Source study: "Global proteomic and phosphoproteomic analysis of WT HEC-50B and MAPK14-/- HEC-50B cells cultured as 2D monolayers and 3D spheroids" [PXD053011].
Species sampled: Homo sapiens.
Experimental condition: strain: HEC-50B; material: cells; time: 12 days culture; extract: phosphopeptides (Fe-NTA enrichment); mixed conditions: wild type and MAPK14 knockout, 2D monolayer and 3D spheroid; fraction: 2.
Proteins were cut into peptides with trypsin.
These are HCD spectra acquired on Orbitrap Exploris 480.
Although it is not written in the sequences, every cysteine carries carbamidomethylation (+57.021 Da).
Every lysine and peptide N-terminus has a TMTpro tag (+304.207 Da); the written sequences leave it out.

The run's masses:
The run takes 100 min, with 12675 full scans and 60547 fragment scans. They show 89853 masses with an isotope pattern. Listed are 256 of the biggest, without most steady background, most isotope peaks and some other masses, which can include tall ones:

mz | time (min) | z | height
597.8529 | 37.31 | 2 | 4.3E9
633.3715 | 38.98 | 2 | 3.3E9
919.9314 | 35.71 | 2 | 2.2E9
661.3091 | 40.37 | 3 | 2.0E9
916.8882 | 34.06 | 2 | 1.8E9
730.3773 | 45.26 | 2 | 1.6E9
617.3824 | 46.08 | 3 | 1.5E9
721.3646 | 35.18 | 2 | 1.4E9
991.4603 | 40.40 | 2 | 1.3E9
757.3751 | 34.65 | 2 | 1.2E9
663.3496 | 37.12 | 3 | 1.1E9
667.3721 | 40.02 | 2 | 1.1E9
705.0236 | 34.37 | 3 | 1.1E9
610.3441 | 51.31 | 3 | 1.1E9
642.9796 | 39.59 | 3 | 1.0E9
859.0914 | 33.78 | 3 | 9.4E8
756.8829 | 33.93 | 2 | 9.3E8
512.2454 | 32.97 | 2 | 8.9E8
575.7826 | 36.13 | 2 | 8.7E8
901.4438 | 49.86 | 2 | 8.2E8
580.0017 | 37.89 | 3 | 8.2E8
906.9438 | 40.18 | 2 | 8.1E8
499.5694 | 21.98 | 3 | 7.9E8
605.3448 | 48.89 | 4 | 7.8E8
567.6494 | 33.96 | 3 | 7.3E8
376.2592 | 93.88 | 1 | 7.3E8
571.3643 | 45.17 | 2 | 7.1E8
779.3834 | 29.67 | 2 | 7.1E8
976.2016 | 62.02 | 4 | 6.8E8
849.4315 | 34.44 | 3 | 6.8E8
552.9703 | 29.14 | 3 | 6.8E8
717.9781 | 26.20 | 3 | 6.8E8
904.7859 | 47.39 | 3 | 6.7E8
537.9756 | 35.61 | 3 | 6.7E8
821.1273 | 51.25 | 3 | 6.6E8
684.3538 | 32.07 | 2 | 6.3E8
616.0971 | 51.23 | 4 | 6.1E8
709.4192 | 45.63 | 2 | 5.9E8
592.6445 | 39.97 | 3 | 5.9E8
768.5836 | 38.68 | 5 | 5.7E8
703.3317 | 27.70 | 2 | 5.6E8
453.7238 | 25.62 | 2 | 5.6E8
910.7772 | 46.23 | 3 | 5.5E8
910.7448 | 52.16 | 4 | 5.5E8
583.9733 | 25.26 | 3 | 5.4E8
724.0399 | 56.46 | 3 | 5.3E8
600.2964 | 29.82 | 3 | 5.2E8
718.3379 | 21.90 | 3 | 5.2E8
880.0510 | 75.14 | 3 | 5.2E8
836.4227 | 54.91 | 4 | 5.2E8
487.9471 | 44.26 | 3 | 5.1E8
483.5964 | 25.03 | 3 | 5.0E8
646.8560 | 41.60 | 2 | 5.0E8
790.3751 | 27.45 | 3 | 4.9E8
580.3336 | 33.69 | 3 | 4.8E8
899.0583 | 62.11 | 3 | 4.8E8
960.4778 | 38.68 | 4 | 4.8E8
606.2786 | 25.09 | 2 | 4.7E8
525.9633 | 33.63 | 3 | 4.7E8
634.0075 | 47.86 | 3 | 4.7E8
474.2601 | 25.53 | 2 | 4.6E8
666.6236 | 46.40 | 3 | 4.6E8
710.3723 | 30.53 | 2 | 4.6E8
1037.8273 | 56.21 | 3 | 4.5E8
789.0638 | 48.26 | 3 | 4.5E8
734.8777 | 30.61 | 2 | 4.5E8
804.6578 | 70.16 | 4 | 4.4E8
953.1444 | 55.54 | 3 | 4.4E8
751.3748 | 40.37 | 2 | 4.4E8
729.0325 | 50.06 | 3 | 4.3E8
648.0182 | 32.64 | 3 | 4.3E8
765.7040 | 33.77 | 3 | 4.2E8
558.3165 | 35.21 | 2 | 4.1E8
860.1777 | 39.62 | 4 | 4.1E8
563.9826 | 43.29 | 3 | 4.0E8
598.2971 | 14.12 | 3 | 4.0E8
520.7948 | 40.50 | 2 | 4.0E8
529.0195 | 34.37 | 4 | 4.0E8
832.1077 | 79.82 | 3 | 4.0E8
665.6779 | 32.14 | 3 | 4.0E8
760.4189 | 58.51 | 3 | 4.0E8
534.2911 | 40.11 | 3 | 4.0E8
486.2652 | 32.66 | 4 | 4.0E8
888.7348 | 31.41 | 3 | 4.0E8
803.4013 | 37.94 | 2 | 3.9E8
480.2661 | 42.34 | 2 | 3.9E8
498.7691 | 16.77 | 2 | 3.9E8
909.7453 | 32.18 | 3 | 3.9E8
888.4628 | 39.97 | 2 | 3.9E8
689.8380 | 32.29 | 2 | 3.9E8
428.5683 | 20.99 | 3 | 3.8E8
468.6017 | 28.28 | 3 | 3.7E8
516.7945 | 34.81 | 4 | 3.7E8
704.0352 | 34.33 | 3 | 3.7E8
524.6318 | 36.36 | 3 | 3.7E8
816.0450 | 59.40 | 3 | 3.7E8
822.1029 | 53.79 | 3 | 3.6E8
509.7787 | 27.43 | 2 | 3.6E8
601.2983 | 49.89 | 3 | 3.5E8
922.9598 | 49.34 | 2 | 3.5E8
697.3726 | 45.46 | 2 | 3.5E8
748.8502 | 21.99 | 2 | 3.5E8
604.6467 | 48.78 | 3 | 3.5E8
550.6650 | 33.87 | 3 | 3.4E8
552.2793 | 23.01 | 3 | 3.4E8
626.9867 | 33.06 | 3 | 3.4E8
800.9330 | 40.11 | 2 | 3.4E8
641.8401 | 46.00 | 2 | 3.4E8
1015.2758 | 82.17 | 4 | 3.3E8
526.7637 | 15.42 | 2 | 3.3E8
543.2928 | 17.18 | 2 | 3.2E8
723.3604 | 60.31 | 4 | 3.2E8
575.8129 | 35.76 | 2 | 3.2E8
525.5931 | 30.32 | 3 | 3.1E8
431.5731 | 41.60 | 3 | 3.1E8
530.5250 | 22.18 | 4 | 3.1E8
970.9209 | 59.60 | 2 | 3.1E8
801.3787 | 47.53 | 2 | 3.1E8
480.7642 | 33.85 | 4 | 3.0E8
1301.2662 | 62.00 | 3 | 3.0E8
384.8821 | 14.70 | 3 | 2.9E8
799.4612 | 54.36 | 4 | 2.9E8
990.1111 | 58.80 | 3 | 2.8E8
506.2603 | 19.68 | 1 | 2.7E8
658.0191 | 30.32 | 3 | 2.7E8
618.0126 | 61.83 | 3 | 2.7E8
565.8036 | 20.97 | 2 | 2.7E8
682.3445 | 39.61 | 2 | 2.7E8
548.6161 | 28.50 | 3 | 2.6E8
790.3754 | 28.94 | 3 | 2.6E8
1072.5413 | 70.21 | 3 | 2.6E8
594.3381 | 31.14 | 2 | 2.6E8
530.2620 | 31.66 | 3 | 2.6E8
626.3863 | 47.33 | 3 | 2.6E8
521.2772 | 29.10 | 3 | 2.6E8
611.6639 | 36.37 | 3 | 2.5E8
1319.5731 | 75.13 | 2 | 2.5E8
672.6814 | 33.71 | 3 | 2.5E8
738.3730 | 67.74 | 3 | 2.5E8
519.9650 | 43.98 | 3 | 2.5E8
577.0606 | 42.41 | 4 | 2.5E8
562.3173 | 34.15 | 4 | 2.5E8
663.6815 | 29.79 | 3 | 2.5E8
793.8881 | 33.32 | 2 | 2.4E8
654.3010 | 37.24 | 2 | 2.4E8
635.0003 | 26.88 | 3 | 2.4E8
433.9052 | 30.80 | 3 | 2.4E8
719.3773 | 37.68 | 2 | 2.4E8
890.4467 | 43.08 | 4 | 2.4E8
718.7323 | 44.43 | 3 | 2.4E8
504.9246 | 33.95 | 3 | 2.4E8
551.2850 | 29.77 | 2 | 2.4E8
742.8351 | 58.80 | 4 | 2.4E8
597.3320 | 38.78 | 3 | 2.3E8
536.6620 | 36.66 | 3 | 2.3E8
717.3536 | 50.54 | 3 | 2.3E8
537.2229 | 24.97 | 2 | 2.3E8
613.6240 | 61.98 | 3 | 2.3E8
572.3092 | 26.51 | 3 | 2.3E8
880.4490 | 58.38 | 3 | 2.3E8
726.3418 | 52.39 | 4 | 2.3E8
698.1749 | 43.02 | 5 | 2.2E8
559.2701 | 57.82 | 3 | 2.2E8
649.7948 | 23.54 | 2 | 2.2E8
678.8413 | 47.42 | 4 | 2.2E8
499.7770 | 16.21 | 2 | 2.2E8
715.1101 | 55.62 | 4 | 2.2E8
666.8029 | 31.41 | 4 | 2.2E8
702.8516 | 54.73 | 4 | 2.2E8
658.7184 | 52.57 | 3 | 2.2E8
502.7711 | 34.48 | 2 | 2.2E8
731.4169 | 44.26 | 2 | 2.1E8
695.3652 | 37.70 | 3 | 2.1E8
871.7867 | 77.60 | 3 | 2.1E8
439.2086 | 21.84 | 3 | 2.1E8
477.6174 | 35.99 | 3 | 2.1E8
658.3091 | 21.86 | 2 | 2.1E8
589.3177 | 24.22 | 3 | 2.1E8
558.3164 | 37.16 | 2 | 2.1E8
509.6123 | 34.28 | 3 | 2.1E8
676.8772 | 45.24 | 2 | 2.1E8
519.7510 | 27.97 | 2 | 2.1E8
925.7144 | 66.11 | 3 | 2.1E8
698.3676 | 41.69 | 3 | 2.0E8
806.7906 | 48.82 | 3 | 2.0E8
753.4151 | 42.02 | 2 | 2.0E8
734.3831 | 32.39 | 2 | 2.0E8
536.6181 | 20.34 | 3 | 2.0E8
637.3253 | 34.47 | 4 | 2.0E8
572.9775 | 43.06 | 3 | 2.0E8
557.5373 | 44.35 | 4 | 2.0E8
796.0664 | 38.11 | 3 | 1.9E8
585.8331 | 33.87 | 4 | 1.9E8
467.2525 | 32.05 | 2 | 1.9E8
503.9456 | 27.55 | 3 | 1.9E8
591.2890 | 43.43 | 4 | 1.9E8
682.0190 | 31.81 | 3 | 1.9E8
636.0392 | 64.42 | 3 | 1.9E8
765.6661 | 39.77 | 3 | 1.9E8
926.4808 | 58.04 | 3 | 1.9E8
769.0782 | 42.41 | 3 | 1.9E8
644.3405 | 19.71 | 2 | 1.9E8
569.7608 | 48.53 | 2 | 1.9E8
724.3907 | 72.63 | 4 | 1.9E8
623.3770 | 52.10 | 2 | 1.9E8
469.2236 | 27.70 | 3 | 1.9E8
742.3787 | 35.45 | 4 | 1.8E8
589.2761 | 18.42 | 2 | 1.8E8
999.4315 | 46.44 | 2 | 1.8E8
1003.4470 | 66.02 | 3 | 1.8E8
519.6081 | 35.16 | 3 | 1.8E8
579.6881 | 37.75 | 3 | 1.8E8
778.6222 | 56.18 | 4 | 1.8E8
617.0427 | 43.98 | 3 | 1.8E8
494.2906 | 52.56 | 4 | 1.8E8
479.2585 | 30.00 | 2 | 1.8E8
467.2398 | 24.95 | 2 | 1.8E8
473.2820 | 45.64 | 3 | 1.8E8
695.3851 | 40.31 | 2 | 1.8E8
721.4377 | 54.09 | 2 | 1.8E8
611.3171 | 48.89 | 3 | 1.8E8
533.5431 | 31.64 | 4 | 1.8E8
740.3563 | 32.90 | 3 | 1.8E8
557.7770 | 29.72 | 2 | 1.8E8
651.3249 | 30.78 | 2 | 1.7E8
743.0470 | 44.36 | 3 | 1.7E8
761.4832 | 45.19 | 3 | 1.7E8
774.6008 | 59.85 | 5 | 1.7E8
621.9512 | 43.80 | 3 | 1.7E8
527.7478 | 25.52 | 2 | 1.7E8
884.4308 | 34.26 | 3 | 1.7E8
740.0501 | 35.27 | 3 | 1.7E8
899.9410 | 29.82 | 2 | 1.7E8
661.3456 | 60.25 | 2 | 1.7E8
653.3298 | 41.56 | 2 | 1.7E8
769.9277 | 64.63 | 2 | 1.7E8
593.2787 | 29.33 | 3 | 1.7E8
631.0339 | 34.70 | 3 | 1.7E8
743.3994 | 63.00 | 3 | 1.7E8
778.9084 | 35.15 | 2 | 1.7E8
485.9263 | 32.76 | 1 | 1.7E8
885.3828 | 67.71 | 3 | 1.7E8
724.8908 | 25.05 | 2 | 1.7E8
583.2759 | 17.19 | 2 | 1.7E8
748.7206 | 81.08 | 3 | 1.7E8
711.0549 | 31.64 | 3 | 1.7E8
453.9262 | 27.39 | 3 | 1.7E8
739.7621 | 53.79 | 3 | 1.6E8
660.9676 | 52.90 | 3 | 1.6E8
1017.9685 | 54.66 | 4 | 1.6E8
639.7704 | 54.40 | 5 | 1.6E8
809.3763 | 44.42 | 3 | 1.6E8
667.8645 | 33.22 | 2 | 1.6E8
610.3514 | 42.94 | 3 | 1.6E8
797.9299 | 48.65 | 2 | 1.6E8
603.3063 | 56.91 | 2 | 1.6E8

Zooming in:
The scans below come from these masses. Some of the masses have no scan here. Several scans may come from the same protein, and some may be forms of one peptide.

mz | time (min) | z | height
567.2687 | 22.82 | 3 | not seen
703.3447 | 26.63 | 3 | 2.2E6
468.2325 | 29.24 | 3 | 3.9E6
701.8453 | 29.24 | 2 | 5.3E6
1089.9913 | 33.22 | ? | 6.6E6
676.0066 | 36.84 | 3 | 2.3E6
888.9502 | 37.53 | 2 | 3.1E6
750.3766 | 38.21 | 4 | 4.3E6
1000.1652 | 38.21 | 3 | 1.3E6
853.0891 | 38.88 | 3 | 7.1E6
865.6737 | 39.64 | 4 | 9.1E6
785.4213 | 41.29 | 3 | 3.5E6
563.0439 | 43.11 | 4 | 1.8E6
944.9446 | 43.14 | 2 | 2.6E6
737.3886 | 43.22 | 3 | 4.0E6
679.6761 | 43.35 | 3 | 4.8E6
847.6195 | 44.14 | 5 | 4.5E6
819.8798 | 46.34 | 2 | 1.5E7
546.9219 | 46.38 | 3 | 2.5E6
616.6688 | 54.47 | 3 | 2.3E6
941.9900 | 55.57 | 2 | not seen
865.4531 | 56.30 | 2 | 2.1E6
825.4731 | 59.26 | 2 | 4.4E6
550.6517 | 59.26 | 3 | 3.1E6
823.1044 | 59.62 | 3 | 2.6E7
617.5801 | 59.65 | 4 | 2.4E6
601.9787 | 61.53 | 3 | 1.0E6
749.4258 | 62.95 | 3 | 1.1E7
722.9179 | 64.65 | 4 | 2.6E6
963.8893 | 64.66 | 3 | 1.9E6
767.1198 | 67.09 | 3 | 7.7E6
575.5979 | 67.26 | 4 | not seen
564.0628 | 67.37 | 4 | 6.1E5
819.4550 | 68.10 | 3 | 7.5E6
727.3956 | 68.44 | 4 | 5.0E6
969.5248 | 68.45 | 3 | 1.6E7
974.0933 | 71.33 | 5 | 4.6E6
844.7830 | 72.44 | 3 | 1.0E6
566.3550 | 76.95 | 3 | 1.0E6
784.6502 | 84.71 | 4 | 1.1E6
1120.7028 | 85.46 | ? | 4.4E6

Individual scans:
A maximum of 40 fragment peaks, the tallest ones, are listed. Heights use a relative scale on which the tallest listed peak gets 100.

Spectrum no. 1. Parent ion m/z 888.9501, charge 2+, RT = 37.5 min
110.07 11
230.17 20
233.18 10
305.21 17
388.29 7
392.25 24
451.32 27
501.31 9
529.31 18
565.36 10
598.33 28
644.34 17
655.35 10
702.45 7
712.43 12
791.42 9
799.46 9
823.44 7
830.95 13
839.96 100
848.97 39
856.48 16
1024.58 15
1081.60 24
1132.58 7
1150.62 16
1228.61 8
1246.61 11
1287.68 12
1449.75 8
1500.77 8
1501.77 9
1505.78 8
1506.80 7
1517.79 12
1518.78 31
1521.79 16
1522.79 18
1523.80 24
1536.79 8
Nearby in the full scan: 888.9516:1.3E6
Fragment matches: 451.32 (y1), 565.36 (y2), 712.43 (y3), 799.46 (y4), 856.48 (y5), 1024.58 (y7), 1081.60 (y8), 392.25 (b1), 529.31 (b2), 1150.62 (y9-H3PO4), 1287.68 (y10-H3PO4), 644.34 (y10-H3PO4^2), 598.33 (b3-H3PO4), 655.35 (b4-H3PO4), 823.44 (b6-H3PO4), 1228.61 (b10-H3PO4), 501.31 (a2), 839.96 (p-H3PO4^2), 110.07 (immonium H), 305.21 (tag ion)
Best match: SHS(ph)GPAGSFNK (99%)

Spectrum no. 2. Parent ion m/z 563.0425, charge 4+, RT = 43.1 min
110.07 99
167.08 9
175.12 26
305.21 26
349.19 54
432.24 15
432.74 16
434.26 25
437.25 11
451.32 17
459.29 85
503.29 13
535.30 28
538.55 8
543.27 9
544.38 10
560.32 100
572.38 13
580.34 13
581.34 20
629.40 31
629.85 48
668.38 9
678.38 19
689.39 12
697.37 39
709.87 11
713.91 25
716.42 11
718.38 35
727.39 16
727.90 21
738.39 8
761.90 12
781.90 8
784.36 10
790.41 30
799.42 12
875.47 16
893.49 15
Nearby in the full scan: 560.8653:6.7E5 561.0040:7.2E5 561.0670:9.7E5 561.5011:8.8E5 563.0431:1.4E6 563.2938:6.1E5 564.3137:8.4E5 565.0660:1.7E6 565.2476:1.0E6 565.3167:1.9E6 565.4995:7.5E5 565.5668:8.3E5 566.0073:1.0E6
Fragment matches: 175.12 (y1), 503.29 (y4), 560.32 (y5), 697.37 (y6), 349.19 (y6^2), 893.49 (y8), 459.29 (b2), 572.38 (b3), 629.40 (b4), 716.42 (b5), 718.38 (y13-H3PO4^2), 761.90 (y14-H3PO4^2), 790.41 (y15-H3PO4^2), 875.47 (y17-H3PO4^2), 629.85 (b10-H3PO4^2), 678.38 (b11-H3PO4^2), 727.90 (b12-H3PO4^2), 544.38 (a3), 538.55 (p-H3PO4^4), 110.07 (immonium H), 305.21 (tag ion)
Best match: PGLGSPGRYS(ph)PVHGSQLR (90%) or PGLGS(ph)PGRYSPVHGSQLR (5%)

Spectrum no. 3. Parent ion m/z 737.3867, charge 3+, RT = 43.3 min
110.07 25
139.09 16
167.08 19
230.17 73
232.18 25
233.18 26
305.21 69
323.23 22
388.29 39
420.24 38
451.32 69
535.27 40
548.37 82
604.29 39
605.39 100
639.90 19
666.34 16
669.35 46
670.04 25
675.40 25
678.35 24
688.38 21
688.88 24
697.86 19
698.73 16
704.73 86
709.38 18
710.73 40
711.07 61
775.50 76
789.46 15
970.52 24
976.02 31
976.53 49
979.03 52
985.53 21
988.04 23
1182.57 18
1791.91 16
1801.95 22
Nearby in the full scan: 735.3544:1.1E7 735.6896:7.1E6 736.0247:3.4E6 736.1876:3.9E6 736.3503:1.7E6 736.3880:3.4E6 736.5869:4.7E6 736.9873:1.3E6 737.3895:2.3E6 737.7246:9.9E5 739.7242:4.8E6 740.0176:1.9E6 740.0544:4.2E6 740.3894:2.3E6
Fragment matches: 451.32 (y1), 548.37 (y2), 605.39 (y3), 775.50 (y5), 420.24 (b1), 535.27 (b2), 789.46 (y10-H3PO4^2), 604.29 (b3-H3PO4), 669.35 (b7-H3PO4^2), 704.73 (p-H3PO4^3), 305.21 (tag ion)
Best match: DDS(ph)GKEDGLGPK (99%)

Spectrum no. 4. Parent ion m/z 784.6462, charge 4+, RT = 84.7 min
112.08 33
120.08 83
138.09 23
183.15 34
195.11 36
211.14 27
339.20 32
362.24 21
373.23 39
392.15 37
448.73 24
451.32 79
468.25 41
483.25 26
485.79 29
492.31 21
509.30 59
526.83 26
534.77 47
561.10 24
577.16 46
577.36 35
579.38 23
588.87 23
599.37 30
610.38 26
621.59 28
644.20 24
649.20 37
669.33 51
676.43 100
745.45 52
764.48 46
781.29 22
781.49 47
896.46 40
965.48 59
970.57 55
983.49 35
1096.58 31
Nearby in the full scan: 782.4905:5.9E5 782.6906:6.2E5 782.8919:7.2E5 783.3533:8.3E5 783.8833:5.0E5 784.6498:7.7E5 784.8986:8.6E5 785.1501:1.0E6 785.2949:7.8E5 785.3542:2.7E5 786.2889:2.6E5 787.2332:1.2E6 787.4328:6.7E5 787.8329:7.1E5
Fragment matches: 451.32 (y1), 579.38 (y2), 676.43 (y3), 534.77 (y6^2), 362.24 (b1), 509.30 (b2), 669.33 (b3), 896.46 (b5), 983.49 (b6), 1096.58 (b7), 745.45 (y4-H3PO4), 373.23 (y4-H3PO4^2), 970.57 (y6-H3PO4), 485.79 (y6-H3PO4^2), 965.48 (b6-H2O), 183.15 (internal-LP-CO), 211.14 (internal-LP), 339.20 (internal-PLQ), 392.15 (internal-FED), 468.25 (internal-PLQE), 120.08 (immonium F)
Best match: GFCNISLFEDLPLQEPQS(ph)PQK (99%)

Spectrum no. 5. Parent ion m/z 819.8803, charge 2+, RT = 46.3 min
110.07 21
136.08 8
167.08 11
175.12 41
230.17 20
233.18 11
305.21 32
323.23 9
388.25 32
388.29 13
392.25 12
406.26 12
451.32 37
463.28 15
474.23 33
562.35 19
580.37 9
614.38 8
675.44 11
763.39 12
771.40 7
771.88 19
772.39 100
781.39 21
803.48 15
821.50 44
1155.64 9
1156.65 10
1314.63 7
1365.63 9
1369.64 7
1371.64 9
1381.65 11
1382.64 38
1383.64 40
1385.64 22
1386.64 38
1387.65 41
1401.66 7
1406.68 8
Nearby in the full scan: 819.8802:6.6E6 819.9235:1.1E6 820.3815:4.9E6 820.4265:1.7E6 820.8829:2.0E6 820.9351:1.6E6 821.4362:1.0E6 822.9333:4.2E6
Fragment matches: 175.12 (y1), 474.23 (y4), 392.25 (b1), 463.28 (b2), 562.35 (b3), 675.44 (b4), 136.08 (immonium Y), 305.21 (tag ion)
Best match: SAVLCYS(ph)PSDR (95%) or SAVLCY(ph)SPSDR (5%)

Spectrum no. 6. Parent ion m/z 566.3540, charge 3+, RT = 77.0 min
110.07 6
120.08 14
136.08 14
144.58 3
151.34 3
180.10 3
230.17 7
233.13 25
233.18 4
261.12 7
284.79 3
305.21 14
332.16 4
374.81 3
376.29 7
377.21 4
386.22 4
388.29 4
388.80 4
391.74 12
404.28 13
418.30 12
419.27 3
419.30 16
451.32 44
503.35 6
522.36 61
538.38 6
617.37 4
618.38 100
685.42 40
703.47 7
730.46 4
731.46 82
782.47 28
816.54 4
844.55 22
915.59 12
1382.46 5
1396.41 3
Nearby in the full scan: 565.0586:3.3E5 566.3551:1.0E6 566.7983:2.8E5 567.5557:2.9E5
Fragment matches: 451.32 (y1), 522.36 (y2), 685.42 (y3), 782.47 (y4), 391.74 (y4^2), 404.28 (b1), 503.35 (b2), 618.38 (b3), 731.46 (b4), 844.55 (b5), 915.59 (b6), 376.29 (a1), 703.47 (a4), 233.13 (internal-PY-CO), 261.12 (internal-PY), 332.16 (internal-APY), 136.08 (immonium Y), 305.21 (tag ion)
Best match: VVDLLAPYAK (99%)

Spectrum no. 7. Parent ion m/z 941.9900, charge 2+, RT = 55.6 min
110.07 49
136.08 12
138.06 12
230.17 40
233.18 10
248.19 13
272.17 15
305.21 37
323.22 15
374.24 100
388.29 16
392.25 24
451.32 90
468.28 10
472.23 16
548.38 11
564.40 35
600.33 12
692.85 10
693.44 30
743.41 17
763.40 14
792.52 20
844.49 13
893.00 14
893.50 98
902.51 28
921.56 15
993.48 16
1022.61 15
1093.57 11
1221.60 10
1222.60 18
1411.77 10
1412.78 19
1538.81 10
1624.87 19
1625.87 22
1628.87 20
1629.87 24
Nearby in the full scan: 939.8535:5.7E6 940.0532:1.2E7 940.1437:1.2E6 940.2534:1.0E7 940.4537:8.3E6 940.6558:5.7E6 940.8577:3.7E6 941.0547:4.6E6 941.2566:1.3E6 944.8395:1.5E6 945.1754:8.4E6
Fragment matches: 451.32 (y1), 564.40 (y2), 693.44 (y3), 792.52 (y4), 921.56 (y5), 1022.61 (y6), 1411.77 (y9), 600.33 (b3-H3PO4), 763.40 (b4-H3PO4), 993.48 (b6-H3PO4), 1221.60 (b8-H3PO4), 893.00 (p-H3PO4^2), 136.08 (immonium Y), 305.21 (tag ion)
Best match: S(ph)PEYTEVELK (99%)

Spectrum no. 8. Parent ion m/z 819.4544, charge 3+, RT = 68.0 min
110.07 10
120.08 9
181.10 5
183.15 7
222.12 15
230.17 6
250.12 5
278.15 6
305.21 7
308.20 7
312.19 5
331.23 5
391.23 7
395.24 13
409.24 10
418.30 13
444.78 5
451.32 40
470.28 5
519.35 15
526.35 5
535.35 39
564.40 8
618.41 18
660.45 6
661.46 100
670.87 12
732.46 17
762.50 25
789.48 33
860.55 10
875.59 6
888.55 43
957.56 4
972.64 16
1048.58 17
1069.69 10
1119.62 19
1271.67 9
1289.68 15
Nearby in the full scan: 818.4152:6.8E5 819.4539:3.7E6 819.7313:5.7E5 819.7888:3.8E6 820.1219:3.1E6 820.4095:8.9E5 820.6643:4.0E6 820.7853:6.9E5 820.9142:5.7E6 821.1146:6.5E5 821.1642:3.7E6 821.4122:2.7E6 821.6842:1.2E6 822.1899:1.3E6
Fragment matches: 451.32 (y1), 564.40 (y2), 661.46 (y3), 331.23 (y3^2), 762.50 (y4), 875.59 (y5), 972.64 (y6), 1069.69 (y7), 535.35 (y7^2), 418.30 (b1), 519.35 (b2), 618.41 (b3), 732.46 (b4), 789.48 (b5), 888.55 (b6), 1048.58 (b7), 1119.62 (b8), 526.35 (y7-H2O^2), 1289.68 (b10-H3PO4), 860.55 (a6), 308.20 (internal-PPL), 312.19 (internal-PLT), 409.24 (internal-PPLT), 305.21 (tag ion)
Best match: LTVNGVCAST(ph)PPLTPIK (60%) or LTVNGVCAS(ph)TPPLTPIK (40%)

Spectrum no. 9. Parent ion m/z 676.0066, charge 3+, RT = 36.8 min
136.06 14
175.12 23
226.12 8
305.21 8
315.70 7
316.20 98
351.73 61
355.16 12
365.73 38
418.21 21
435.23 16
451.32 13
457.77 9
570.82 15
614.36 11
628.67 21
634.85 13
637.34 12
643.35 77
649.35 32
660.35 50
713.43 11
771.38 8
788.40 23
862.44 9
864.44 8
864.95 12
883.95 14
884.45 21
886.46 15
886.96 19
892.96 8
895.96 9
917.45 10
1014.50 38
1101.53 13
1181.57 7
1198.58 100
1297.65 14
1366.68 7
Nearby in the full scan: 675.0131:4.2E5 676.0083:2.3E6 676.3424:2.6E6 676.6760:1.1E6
Fragment matches: 175.12 (y1), 435.23 (y3), 660.35 (y5), 788.40 (y6), 917.45 (y7), 1014.50 (y8), 1101.53 (y9), 1198.58 (y10), 1297.65 (y11), 1366.68 (b9), 418.21 (y3-NH3), 771.38 (y6-NH3), 1181.57 (y10-NH3), 316.20 (b3-H3PO4^2), 365.73 (b4-H3PO4^2), 457.77 (b6-H3PO4^2), 570.82 (b8-H3PO4^2), 634.85 (b9-H3PO4^2), 643.35 (p-H3PO4^3), 226.12 (internal-QP), 355.16 (internal-PEQ), 305.21 (tag ion)
Best match: RTS(ph)VPSPEQPQPYR (85%) or RT(ph)SVPSPEQPQPYR (10%)

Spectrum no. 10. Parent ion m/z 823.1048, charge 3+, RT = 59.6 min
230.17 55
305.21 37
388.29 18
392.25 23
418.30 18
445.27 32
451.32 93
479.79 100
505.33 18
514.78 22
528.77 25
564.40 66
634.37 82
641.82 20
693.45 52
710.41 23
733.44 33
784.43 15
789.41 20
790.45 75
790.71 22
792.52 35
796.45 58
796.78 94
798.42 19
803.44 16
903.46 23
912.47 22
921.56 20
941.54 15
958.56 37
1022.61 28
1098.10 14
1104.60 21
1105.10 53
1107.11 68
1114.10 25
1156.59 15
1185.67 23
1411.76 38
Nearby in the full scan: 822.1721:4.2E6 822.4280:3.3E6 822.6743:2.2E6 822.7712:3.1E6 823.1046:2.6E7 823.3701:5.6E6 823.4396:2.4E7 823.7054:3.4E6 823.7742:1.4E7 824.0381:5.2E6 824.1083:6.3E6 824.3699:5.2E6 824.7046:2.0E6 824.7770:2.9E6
Against scan 7, the neutral mass is about 584.33 Da heavier. The peaks in common include that scan's y1, y2, y3, y4, y5, y6 and y9.
Fragment matches: 451.32 (y1), 564.40 (y2), 693.45 (y3), 792.52 (y4), 921.56 (y5), 1022.61 (y6), 1185.67 (y7), 1411.76 (y9), 392.25 (b1), 505.33 (b2), 634.37 (b3), 733.44 (b4), 445.27 (b5^2), 528.77 (b6^2), 641.82 (b8^2), 958.56 (b6-H3PO4), 479.79 (b6-H3PO4^2), 789.41 (b11-H3PO4^2), 903.46 (b13-H3PO4^2), 790.45 (p-H3PO4^3), 305.21 (tag ion)
Best match: SLEVRS(ph)PEYTEVELK (99%)

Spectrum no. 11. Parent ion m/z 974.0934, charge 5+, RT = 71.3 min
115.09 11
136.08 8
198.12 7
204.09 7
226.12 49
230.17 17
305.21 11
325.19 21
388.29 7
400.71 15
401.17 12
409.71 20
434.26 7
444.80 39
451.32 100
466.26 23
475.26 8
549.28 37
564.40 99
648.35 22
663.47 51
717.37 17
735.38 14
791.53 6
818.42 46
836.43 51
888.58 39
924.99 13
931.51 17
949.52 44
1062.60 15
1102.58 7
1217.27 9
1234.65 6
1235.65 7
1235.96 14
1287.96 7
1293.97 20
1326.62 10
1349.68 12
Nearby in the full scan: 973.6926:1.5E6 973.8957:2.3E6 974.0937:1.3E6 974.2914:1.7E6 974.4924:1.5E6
Fragment matches: 451.32 (y1), 564.40 (y2), 663.47 (y3), 791.53 (y4), 888.58 (y5), 444.80 (y5^2), 434.26 (b1), 549.28 (b2), 648.35 (b3), 735.38 (b4), 836.43 (b5), 949.52 (b6), 1062.60 (b7), 1234.65 (b9), 1349.68 (b10), 717.37 (b4-H2O), 818.42 (b5-H2O), 931.51 (b6-H2O), 198.12 (internal-PQ-CO), 226.12 (internal-PQ), 325.19 (internal-PQV), 401.17 (internal-IGDD), 305.21 (tag ion)
Best match: EDVSTLIGDDLAS(ph)CKDETDESSKEETEPQVLK as its M+2 isotope (20%) or EDVSTLIGDDLASCKDETDES(ph)SKEETEPQVLK as its M+2 isotope (20%) or EDVSTLIGDDLASCKDETDESS(ph)KEETEPQVLK as its M+2 isotope (20%) or EDVSTLIGDDLASCKDETDESSKEET(ph)EPQVLK as its M+2 isotope (15%)

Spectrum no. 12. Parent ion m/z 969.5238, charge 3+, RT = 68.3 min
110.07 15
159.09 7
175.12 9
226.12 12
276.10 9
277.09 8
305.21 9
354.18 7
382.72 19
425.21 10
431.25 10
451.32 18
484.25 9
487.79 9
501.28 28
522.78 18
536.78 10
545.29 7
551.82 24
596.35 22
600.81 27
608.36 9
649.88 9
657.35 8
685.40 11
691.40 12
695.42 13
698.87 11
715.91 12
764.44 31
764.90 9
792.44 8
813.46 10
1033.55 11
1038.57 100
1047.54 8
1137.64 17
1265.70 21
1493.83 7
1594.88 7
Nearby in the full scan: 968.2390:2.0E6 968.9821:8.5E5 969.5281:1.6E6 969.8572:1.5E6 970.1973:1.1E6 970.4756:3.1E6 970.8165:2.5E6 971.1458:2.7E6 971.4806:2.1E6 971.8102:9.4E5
Fragment matches: 175.12 (y1), 501.28 (y4), 685.40 (y6), 813.46 (y7), 1038.57 (y9), 1137.64 (y10), 1265.70 (y11), 596.35 (b3), 695.42 (b4), 536.78 (b7^2), 600.81 (b8^2), 657.35 (b9^2), 764.90 (b11^2), 484.25 (y4-NH3), 764.44 (b5-H3PO4), 382.72 (b5-H3PO4^2), 431.25 (b6-H3PO4^2), 487.79 (b7-H3PO4^2), 551.82 (b8-H3PO4^2), 608.36 (b9-H3PO4^2), 698.87 (b10-H2O^2), 715.91 (b11-H3PO4^2), 226.12 (internal-PQ), 354.18 (internal-PQQ), 425.21 (internal-PQQA), 110.07 (immonium H), 305.21 (tag ion)
Best match: PGHVS(ph)PLQLTNIQVPQQALPTQR (99%)

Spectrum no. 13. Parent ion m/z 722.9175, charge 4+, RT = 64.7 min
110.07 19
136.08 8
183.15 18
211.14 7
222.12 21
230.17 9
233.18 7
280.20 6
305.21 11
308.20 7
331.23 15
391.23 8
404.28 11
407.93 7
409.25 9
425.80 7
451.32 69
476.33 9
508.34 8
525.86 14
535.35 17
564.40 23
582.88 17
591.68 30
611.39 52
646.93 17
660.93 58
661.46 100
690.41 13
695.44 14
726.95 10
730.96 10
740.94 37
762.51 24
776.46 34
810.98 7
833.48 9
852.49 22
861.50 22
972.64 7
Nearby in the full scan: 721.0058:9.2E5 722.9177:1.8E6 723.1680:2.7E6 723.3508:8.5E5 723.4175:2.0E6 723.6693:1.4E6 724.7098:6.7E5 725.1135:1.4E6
Fragment matches: 451.32 (y1), 564.40 (y2), 661.46 (y3), 331.23 (y3^2), 762.51 (y4), 972.64 (y6), 535.35 (y7^2), 425.80 (b2^2), 476.33 (b3^2), 525.86 (b4^2), 582.88 (b5^2), 611.39 (b6^2), 660.93 (b7^2), 740.94 (b8^2), 776.46 (b9^2), 810.98 (b10-H3PO4^2), 861.50 (b11-H3PO4^2), 183.15 (internal-PL-CO), 211.14 (internal-PL), 308.20 (internal-PPL), 409.25 (internal-TPPL), 305.21 (tag ion)
Best match: KLTVNGVCAS(ph)TPPLTPIK (55%) or KLTVNGVCAST(ph)PPLTPIK (40%)

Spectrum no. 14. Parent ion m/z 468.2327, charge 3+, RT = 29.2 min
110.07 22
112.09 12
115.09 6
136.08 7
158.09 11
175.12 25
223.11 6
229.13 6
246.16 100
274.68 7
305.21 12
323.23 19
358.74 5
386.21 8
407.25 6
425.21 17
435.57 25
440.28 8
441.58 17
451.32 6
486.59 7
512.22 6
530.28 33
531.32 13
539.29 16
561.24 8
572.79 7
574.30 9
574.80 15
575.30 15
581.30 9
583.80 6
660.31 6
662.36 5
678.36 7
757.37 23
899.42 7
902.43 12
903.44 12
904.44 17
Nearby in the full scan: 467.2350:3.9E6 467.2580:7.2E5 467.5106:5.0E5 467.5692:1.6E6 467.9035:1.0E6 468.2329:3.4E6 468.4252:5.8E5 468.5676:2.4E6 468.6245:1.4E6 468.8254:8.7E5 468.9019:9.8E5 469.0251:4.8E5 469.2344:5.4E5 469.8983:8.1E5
Fragment matches: 175.12 (y1), 246.16 (y2), 274.68 (b2^2), 158.09 (y1-NH3), 229.13 (y2-NH3), 561.24 (y5-H3PO4), 660.31 (y6-H3PO4), 757.37 (y7-H3PO4), 531.32 (b2-NH3), 407.25 (b5-H3PO4^2), 530.28 (b7-H3PO4^2), 435.57 (p-H3PO4^3), 112.09 (immonium R-NH3), 305.21 (tag ion)
Best match: SRPVS(ph)MDAR (99%)

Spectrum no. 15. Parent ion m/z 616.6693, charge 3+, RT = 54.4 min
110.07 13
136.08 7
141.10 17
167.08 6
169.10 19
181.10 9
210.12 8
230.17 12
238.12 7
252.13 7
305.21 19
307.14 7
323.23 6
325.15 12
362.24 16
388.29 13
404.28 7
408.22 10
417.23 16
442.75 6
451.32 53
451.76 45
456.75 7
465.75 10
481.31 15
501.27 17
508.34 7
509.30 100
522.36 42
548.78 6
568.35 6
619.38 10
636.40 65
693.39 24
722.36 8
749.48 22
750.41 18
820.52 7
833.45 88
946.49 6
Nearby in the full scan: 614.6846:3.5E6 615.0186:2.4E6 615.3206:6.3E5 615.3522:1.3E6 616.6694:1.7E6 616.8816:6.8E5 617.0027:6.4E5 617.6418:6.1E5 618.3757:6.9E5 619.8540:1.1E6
Fragment matches: 451.32 (y1), 522.36 (y2), 636.40 (y3), 749.48 (y4), 820.52 (y5), 362.24 (b1), 509.30 (b2), 693.39 (b4), 750.41 (b5), 619.38 (y3-NH3), 833.45 (b6-H3PO4), 481.31 (a2), 141.10 (internal-PA-CO), 169.10 (internal-PA), 305.21 (tag ion)
Best match: GFPSGT(ph)PALNAK (99%)

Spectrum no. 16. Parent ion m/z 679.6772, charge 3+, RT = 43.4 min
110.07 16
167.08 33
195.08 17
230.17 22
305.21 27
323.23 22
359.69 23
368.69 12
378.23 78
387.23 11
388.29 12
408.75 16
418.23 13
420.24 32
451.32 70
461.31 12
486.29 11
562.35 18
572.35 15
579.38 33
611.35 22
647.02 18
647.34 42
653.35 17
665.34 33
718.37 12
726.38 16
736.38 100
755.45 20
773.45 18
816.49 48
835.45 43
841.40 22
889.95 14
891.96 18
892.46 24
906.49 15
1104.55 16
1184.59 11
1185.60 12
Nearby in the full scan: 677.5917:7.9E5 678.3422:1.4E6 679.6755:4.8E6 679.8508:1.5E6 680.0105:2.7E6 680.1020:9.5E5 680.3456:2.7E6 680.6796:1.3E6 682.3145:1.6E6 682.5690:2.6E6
Fragment matches: 451.32 (y1), 611.35 (y2), 726.38 (y3), 841.40 (y4), 1184.59 (y7), 461.31 (b1), 572.35 (b2-NH3), 755.45 (b4-H3PO4), 378.23 (b4-H3PO4^2), 647.02 (p-H3PO4^3), 305.21 (tag ion), 1185.60 (y7 iso1)
Best match: RQPS(ph)PFVDDCK (99%)

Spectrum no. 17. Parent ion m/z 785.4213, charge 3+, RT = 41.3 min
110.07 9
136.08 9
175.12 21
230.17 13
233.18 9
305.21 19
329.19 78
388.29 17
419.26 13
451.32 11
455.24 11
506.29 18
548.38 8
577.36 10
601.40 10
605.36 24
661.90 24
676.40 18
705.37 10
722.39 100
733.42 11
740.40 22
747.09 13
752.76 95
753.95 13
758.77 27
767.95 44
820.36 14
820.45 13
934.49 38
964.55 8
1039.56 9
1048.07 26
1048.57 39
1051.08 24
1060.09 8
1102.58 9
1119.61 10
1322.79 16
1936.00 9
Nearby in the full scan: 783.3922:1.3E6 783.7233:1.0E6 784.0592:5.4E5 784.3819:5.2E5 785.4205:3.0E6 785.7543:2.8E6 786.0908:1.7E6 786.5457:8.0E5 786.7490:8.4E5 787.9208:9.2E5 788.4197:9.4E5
Fragment matches: 175.12 (y1), 329.19 (y3), 820.36 (y8), 1936.00 (y17), 419.26 (b1), 506.29 (b2), 605.36 (b3), 676.40 (b4), 733.42 (b5), 820.45 (b6), 934.49 (b7), 1102.58 (b9), 767.95 (b10^2), 455.24 (y5-H3PO4), 722.39 (y8-H3PO4), 1322.79 (y11-H3PO4), 661.90 (y11-H3PO4^2), 964.55 (b15-H3PO4^2), 577.36 (a3), 752.76 (p-H3PO4^3), 601.40 (internal-PAK), 305.21 (tag ion)
Best match: NSVAGSNPAKPGLGS(ph)PGR (99%)

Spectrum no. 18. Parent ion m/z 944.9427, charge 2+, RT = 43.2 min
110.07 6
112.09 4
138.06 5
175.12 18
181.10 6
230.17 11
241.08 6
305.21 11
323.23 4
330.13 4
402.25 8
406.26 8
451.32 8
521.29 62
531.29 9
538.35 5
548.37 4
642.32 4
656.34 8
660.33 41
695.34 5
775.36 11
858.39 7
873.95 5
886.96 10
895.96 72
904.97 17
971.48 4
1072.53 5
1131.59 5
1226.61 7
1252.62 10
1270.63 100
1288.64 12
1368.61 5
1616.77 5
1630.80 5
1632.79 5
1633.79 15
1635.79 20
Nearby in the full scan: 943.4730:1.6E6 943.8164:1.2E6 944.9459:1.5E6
Fragment matches: 175.12 (y1), 402.25 (y3), 531.29 (y4), 660.33 (y5), 775.36 (y6), 1368.61 (y11), 406.26 (b1), 521.29 (b2), 642.32 (y5-H2O), 858.39 (y7-H3PO4), 971.48 (y8-H3PO4), 1072.53 (y9-H3PO4), 1270.63 (y11-H3PO4), 1131.59 (b8-H3PO4), 895.96 (p-H3PO4^2), 112.09 (immonium R-NH3), 305.21 (tag ion)
Best match: TDPTTLT(ph)DEEINR (95%)

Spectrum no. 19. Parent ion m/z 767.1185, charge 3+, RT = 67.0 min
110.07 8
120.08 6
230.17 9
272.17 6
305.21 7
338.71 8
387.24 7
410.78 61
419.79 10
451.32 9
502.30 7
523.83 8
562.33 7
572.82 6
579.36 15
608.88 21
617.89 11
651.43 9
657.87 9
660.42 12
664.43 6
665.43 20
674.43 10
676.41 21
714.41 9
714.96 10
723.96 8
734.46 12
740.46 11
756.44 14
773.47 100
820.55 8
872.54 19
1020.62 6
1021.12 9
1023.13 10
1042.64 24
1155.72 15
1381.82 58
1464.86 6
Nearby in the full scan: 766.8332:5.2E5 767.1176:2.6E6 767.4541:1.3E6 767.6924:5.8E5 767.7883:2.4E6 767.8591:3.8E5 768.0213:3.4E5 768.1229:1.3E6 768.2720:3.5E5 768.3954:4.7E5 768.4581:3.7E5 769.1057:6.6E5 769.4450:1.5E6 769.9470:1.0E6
Fragment matches: 272.17 (y2), 579.36 (y5), 676.41 (y6), 338.71 (y6^2), 773.47 (y7), 387.24 (y7^2), 872.54 (y8), 1042.64 (y10), 1155.72 (y11), 1381.82 (y13), 572.82 (b4^2), 657.87 (b6^2), 714.41 (b7^2), 562.33 (y5-NH3), 756.44 (y7-NH3), 1464.86 (y14-H3PO4), 820.55 (b2-H3PO4), 410.78 (b2-H3PO4^2), 523.83 (b4-H3PO4^2), 608.88 (b6-H3PO4^2), 665.43 (b7-H3PO4^2), 714.96 (b8-H3PO4^2), 734.46 (p-H3PO4^3), 502.30 (internal-PPPPI), 305.21 (tag ion)
Best match: KT(ph)PELGIVPPPPIPR (99%)

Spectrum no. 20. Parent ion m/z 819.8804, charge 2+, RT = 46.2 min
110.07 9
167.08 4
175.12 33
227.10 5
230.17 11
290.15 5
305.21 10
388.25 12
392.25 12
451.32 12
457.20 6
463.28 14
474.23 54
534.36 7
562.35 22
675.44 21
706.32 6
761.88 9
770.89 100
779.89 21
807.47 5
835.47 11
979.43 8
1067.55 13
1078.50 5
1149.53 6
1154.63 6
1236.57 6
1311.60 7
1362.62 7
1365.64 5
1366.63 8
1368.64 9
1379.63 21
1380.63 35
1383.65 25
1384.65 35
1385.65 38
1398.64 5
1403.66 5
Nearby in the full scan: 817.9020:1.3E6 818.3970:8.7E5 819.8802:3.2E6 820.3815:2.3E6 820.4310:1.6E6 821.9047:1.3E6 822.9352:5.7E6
Same precursor as scan 5 and at about the same time. The peaks in common include that scan's b1, b2, b3, b4, y1 and y4.
Fragment matches: 175.12 (y1), 290.15 (y2), 474.23 (y4), 392.25 (b1), 463.28 (b2), 562.35 (b3), 675.44 (b4), 835.47 (b5), 457.20 (y4-NH3), 706.32 (y6-H3PO4), 979.43 (y8-H3PO4), 1078.50 (y9-H3PO4), 1149.53 (y10-H3PO4), 1067.55 (b7-H3PO4), 534.36 (a3), 807.47 (a5), 770.89 (p-H3PO4^2), 305.21 (tag ion)
Best match: SAVLCYS(ph)PSDR (99%)

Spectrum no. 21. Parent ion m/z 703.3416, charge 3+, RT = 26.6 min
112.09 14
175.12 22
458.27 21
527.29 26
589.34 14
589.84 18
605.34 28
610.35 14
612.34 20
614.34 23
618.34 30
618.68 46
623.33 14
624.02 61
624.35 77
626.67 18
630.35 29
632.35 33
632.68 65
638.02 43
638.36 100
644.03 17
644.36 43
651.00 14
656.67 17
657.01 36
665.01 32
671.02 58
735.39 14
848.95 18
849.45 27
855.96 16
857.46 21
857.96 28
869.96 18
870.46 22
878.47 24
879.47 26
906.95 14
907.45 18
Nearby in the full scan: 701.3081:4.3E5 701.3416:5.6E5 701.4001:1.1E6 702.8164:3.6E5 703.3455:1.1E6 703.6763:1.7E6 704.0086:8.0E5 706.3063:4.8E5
Fragment matches: 175.12 (y1), 458.27 (y4), 527.29 (y5-H3PO4), 112.09 (immonium R-NH3)
Best match: YGPERPRS(ph)RS(ph)PVSR (15%) or Y(ph)GPERPRSRS(ph)PVSR (10%)

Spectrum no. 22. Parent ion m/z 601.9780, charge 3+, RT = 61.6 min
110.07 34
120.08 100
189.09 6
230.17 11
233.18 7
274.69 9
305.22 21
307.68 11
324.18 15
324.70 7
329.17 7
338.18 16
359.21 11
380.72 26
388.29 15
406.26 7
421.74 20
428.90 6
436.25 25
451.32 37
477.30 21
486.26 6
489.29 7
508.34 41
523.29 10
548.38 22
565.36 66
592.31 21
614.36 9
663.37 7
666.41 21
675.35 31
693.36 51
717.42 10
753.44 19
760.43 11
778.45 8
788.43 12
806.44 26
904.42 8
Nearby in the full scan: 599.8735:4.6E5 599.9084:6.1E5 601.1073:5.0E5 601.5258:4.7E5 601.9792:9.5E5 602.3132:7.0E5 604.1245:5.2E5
Fragment matches: 451.32 (y1), 508.34 (y2), 565.36 (y3), 666.41 (y4), 753.44 (y5), 436.25 (b1), 523.29 (b2), 904.42 (b5), 324.70 (y4-H2O^2), 592.31 (b3-H3PO4), 693.36 (b4-H3PO4), 806.44 (b5-H3PO4), 189.09 (internal-ST), 120.08 (immonium F), 305.22 (tag ion)
Best match: MSS(ph)TIFSTGGK (75%) or MSST(ph)IFSTGGK (25%)

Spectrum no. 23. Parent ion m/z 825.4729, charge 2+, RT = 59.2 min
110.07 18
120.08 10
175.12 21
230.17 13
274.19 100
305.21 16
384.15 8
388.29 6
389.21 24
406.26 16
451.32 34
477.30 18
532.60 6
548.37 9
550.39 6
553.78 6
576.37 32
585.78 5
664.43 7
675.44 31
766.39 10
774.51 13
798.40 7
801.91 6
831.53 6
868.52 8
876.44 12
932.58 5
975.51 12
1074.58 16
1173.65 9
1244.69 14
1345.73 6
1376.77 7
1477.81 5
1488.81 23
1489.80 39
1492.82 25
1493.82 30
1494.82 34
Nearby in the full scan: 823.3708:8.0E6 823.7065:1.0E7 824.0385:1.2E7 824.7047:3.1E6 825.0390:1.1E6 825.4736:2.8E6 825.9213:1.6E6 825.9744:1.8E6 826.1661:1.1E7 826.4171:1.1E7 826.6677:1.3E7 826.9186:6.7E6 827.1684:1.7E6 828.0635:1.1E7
Fragment matches: 175.12 (y1), 274.19 (y2), 389.21 (y3), 876.44 (y8), 975.51 (y9), 1074.58 (y10), 1173.65 (y11), 1244.69 (y12), 406.26 (b1), 477.30 (b2), 576.37 (b3), 675.44 (b4), 774.51 (b5), 831.53 (b6), 932.58 (b7), 1376.77 (b11), 548.37 (a3), 305.21 (tag ion)
Best match: TAVVVGTITDDVR (99%)

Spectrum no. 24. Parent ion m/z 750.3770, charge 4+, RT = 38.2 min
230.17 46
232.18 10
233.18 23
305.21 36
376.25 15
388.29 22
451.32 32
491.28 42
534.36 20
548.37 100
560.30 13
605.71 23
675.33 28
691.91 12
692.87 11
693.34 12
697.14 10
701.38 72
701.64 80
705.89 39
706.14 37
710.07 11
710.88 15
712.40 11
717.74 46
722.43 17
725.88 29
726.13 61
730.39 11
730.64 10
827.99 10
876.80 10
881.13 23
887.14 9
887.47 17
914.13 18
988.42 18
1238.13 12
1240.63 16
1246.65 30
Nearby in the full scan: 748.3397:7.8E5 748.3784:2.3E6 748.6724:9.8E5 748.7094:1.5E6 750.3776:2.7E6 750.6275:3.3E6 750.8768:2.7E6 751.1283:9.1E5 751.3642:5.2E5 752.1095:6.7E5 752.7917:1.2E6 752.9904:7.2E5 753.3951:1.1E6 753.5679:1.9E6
Fragment matches: 451.32 (y1), 548.37 (y2), 534.36 (y4^2), 691.91 (y7^2), 605.71 (y8^3), 376.25 (b1), 491.28 (b2), 560.30 (b3-H3PO4), 675.33 (b4-H3PO4), 725.88 (p-H3PO4^4), 305.21 (tag ion), 726.13 (p-H3PO4^4 iso1)
Best match: ADS(ph)DS(ph)EDKGEESKPK (95%)

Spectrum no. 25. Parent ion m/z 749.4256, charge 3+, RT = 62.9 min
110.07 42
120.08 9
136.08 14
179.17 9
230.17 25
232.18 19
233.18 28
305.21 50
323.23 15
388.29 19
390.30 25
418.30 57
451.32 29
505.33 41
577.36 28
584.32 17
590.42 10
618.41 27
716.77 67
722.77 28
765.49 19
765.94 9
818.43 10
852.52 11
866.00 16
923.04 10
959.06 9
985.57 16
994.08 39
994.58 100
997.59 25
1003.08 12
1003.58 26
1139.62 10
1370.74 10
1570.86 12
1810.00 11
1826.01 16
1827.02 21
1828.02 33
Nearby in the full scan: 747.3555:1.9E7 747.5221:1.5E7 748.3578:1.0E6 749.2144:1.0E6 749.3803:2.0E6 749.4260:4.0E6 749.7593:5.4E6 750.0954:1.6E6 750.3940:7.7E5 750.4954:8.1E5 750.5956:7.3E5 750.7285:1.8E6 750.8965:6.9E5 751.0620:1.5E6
Fragment matches: 451.32 (y1), 418.30 (b1), 505.33 (b2), 618.41 (b3), 765.49 (b4), 852.52 (b5), 1139.62 (b8), 577.36 (y3-H3PO4), 765.94 (y9-H3PO4^2), 866.00 (y11-H3PO4^2), 390.30 (a1), 590.42 (a3), 716.77 (p-H3PO4^3), 120.08 (immonium F), 305.21 (tag ion)
Best match: ISIFSGTEKGS(ph)K (98%)

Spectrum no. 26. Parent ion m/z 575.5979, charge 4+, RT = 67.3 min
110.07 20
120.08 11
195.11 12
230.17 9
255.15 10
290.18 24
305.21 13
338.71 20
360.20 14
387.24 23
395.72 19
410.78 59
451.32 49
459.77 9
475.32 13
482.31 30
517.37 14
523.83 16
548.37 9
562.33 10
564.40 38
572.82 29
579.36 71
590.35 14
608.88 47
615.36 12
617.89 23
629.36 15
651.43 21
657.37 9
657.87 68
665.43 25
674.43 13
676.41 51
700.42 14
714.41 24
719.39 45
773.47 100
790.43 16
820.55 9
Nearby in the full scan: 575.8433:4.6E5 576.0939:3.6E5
Same neutral mass as scan 19, in a different charge state and at about the same time. Shared peaks include that scan's b4^2, b6^2, b7^2, y5, y6, y6^2, y7 and y7^2.
Fragment matches: 482.31 (y4), 579.36 (y5), 290.18 (y5^2), 676.41 (y6), 338.71 (y6^2), 773.47 (y7), 387.24 (y7^2), 459.77 (b2^2), 572.82 (b4^2), 629.36 (b5^2), 657.87 (b6^2), 714.41 (b7^2), 255.15 (y2-NH3), 562.33 (y5-NH3), 820.55 (b2-H3PO4), 410.78 (b2-H3PO4^2), 523.83 (b4-H3PO4^2), 608.88 (b6-H3PO4^2), 665.43 (b7-H3PO4^2), 195.11 (internal-PP), 305.21 (tag ion)
Best match: KT(ph)PELGIVPPPPIPR (90%)

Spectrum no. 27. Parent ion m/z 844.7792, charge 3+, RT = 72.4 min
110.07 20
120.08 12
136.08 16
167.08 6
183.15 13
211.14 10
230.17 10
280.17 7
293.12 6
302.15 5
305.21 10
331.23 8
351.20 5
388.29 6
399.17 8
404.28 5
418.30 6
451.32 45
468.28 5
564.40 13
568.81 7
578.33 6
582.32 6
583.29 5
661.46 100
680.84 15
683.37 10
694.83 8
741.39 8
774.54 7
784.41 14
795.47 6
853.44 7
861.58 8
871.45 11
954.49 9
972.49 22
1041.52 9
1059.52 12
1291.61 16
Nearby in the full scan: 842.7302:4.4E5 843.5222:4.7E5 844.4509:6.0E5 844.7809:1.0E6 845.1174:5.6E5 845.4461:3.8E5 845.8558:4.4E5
Fragment matches: 451.32 (y1), 564.40 (y2), 661.46 (y3), 331.23 (y3^2), 774.54 (y4), 861.58 (y5), 468.28 (b1), 582.32 (b2), 683.37 (b3), 784.41 (b4), 871.45 (b5), 972.49 (b6), 1059.52 (b7), 853.44 (b5-H2O), 954.49 (b6-H2O), 1041.52 (b7-H2O), 1291.61 (b9-H3PO4), 183.15 (internal-PL-CO), 211.14 (internal-PL), 136.08 (immonium Y), 305.21 (tag ion)
Best match: YNTTSTSYS(ph)PLASLPLK as its M+1 isotope (98%)

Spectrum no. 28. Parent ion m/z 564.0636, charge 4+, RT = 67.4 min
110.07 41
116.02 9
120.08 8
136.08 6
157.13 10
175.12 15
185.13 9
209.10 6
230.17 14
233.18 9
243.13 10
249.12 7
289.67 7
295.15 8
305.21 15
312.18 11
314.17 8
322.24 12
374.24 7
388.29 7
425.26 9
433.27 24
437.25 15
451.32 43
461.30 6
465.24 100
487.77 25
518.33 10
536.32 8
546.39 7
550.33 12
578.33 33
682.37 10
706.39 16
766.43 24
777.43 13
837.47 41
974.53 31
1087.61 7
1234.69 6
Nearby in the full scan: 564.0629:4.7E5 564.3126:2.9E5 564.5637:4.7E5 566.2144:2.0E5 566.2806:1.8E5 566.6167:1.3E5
Fragment matches: 175.12 (y1), 312.18 (y2), 425.26 (y3), 766.43 (y6), 837.47 (y7), 974.53 (y8), 487.77 (y8^2), 1087.61 (y9), 1234.69 (y10), 682.37 (y11^2), 465.24 (b1), 578.33 (b2), 706.39 (b3), 777.43 (b4), 295.15 (y2-NH3), 437.25 (a1), 550.33 (a2), 157.13 (internal-AL-CO), 185.13 (internal-AL), 209.10 (internal-HA), 243.13 (internal-LE), 314.17 (internal-ALE), 110.07 (immonium H), 120.08 (immonium F), 305.21 (tag ion)
Best match: CLQALEFLHANQVIHR (99%)

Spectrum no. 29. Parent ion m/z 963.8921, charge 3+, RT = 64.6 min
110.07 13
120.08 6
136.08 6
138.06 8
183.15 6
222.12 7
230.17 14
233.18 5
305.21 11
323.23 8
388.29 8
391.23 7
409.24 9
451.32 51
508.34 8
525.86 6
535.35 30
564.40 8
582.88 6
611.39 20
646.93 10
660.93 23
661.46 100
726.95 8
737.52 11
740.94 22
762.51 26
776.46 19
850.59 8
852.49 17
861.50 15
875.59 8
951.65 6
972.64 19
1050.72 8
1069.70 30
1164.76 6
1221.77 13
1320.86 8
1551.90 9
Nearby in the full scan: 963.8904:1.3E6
Fragment matches: 451.32 (y1), 564.40 (y2), 661.46 (y3), 762.51 (y4), 875.59 (y5), 972.64 (y6), 1069.70 (y7), 535.35 (y7^2), 737.52 (b1), 850.59 (b2), 951.65 (b3), 1050.72 (b4), 525.86 (b4^2), 1164.76 (b5), 582.88 (b5^2), 611.39 (b6^2), 1320.86 (b7), 660.93 (b7^2), 740.94 (b8^2), 1551.90 (b9), 776.46 (b9^2), 861.50 (b11-H3PO4^2), 409.24 (internal-PPLT), 305.21 (tag ion)
Best match: KLTVNGVCAST(ph)PPLTPIK as its M+1 isotope (80%) or KLTVNGVCAS(ph)TPPLTPIK as its M+1 isotope (15%)

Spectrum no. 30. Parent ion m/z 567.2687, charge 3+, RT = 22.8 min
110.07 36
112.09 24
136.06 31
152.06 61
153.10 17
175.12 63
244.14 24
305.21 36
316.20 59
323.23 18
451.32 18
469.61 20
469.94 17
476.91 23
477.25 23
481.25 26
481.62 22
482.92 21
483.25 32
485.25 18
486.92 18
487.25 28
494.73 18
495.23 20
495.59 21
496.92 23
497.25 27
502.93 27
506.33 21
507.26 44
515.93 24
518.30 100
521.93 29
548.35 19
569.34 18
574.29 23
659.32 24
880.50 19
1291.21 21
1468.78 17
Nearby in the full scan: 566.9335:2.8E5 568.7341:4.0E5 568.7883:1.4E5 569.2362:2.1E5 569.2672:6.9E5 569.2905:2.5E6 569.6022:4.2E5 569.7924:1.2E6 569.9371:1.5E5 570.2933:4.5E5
Fragment matches: nothing assigned
Best match: no peptide assigned

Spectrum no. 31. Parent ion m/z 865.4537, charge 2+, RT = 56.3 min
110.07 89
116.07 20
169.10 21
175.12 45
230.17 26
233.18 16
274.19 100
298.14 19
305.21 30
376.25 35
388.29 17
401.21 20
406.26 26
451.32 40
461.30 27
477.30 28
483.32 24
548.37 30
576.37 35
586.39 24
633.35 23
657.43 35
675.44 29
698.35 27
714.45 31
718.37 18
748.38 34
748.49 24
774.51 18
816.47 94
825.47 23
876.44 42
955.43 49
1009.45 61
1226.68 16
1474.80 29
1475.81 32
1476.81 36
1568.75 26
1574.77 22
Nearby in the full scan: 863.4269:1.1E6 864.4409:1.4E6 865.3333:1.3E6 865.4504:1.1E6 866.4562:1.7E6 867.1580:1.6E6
Against scan 23, this peptide measures about 79.96 Da heavier. Recurring here: that scan's b1, b2, b3, b4, b5, y1 and y2.
Fragment matches: 175.12 (y1), 274.19 (y2), 718.37 (y6), 406.26 (b1), 477.30 (b2), 576.37 (b3), 675.44 (b4), 774.51 (b5), 1226.68 (b9), 657.43 (b4-H2O), 548.37 (a3), 816.47 (p-H3PO4^2), 305.21 (tag ion)
Best match: TAVVVGT(ph)ITDDVR (95%)

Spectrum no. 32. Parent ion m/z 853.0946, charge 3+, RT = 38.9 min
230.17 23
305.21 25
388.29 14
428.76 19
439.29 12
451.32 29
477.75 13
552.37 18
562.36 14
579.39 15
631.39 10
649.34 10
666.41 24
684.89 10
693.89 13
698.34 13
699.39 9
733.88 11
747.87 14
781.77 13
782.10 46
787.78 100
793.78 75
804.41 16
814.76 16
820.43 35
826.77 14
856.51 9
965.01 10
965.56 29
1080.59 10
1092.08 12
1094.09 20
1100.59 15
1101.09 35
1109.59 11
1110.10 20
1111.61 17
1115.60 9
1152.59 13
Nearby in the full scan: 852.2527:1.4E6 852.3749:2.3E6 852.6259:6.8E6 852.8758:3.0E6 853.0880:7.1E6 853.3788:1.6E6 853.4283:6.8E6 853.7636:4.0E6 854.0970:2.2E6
Fragment matches: 451.32 (y1), 552.37 (y2), 666.41 (y3), 965.56 (y6), 562.36 (b2), 631.39 (b3-H3PO4), 477.75 (b5-H3PO4^2), 698.34 (b9-H3PO4^2), 747.87 (b10-H3PO4^2), 820.43 (p-H3PO4^3), 305.21 (tag ion)
Best match: TRS(ph)RS(ph)PESQVIGENTK (75%) or T(ph)RSRS(ph)PESQVIGENTK (20%)

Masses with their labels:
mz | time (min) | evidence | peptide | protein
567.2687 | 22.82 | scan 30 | no label | -
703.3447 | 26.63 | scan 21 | YGPERPRS(ph)RS(ph)PVSR (only a guess) | RBM20, if the peptide is right
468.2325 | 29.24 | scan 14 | SRPVS(ph)MDAR | STK10
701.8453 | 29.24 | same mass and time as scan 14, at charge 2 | SRPVS(ph)MDAR | STK10
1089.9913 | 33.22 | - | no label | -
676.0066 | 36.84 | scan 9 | RTS(ph)VPSPEQPQPYR (site uncertain) | DENND1A
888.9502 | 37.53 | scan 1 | SHS(ph)GPAGSFNK | ERRFI1
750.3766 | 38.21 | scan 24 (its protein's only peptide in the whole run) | ADS(ph)DS(ph)EDKGEESKPK | CBX1 (rests on one peptide)
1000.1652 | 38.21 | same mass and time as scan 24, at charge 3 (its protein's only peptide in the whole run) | ADS(ph)DS(ph)EDKGEESKPK | CBX1 (rests on one peptide)
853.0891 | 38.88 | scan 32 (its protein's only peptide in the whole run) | TRS(ph)RS(ph)PESQVIGENTK (site uncertain) | ZRANB2 (rests on one peptide)
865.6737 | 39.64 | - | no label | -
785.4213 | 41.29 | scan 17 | NSVAGSNPAKPGLGS(ph)PGR | ANKLE2
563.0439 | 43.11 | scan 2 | PGLGSPGRYS(ph)PVHGSQLR (site uncertain) | ANKLE2
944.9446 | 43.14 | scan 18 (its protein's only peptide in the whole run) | TDPTTLT(ph)DEEINR | MTHFD1 (rests on one peptide)
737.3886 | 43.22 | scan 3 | DDS(ph)GKEDGLGPK | RBM20
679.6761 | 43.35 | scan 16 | RQPS(ph)PFVDDCK | RBM20
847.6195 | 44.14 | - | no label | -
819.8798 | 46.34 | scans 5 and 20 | SAVLCYS(ph)PSDR | ANKLE2
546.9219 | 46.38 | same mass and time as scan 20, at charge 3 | SAVLCYS(ph)PSDR | ANKLE2
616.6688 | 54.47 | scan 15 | GFPSGT(ph)PALNAK | PAK2
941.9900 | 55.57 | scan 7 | S(ph)PEYTEVELK | RBM20
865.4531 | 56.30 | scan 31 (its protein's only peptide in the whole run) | TAVVVGT(ph)ITDDVR | RPL18 (rests on one peptide)
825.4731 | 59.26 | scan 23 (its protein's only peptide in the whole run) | TAVVVGTITDDVR | RPL18 (rests on one peptide)
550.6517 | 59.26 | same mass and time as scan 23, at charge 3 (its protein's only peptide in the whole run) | TAVVVGTITDDVR | RPL18 (rests on one peptide)
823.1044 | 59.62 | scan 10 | SLEVRS(ph)PEYTEVELK | RBM20
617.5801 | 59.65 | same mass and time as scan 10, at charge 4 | SLEVRS(ph)PEYTEVELK | RBM20
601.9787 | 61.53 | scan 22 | MSS(ph)TIFSTGGK (site uncertain) | PAK2
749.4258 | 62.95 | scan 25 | ISIFSGTEKGS(ph)K | PAK2
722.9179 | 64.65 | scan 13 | KLTVNGVCAS(ph)TPPLTPIK (site uncertain) | ERRFI1
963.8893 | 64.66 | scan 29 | KLTVNGVCAST(ph)PPLTPIK as its M+1 isotope (site uncertain) | ERRFI1
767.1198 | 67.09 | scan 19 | KT(ph)PELGIVPPPPIPR | DENND1A
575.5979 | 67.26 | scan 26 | KT(ph)PELGIVPPPPIPR | DENND1A
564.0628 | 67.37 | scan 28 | CLQALEFLHANQVIHR | PAK2
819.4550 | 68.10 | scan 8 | LTVNGVCAST(ph)PPLTPIK (site uncertain) | ERRFI1
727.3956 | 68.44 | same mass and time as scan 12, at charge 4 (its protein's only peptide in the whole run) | PGHVS(ph)PLQLTNIQVPQQALPTQR | RFX1 (rests on one peptide)
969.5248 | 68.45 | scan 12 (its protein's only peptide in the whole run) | PGHVS(ph)PLQLTNIQVPQQALPTQR | RFX1 (rests on one peptide)
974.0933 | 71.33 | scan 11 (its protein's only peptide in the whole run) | EDVSTLIGDDLAS(ph)CKDETDESSKEETEPQVLK as its M+2 isotope (only a guess) | THUMPD3, if the peptide is right (rests on one peptide)
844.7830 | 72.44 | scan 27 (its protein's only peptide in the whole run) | YNTTSTSYS(ph)PLASLPLK as its M+1 isotope | PLAGL1 (rests on one peptide)
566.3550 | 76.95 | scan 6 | VVDLLAPYAK | ATP5F1B
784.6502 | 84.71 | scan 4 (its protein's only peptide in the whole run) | GFCNISLFEDLPLQEPQS(ph)PQK | PLAGL1 (rests on one peptide)
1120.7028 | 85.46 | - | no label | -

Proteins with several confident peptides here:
- Scans 1, 8, 13 and 29: 3 peptides of ERBB receptor feedback inhibitor 1 (ERRFI1, Q9UJM3). These scans cover residues 117-134 and 249-259 of its 462 residues.
- Scans 2, 5, 17 and 20: 3 peptides of Ankyrin repeat and LEM domain-containing protein 2 (ANKLE2, Q86XL3). These scans cover residues 860-870 and 900-927 of its 938 residues.
- Scans 3, 7, 10 and 16: 4 peptides of RNA-binding protein 20 (RBM20, Q5T481). These scans cover residues 799-810, 1057-1067 and 1115-1129 of its 1227 residues. Scan 21 may belong here too.
- Scans 4 and 27: 2 peptides of Zinc finger protein PLAGL1 (PLAGL1, Q9UM63). These scans cover residues 303-319 and 324-344 of its 463 residues.
- Scans 9, 19 and 26: 2 peptides of DENN domain-containing protein 1A (DENND1A, Q8TEH3). These scans cover residues 518-531 and 706-720 of its 1009 residues.
- Scans 15, 22, 25 and 28: 4 peptides of Serine/threonine-protein kinase PAK 2 (PAK2, Q13177). These scans cover residues 18-28, 54-65, 149-160 and 352-367 of its 524 residues.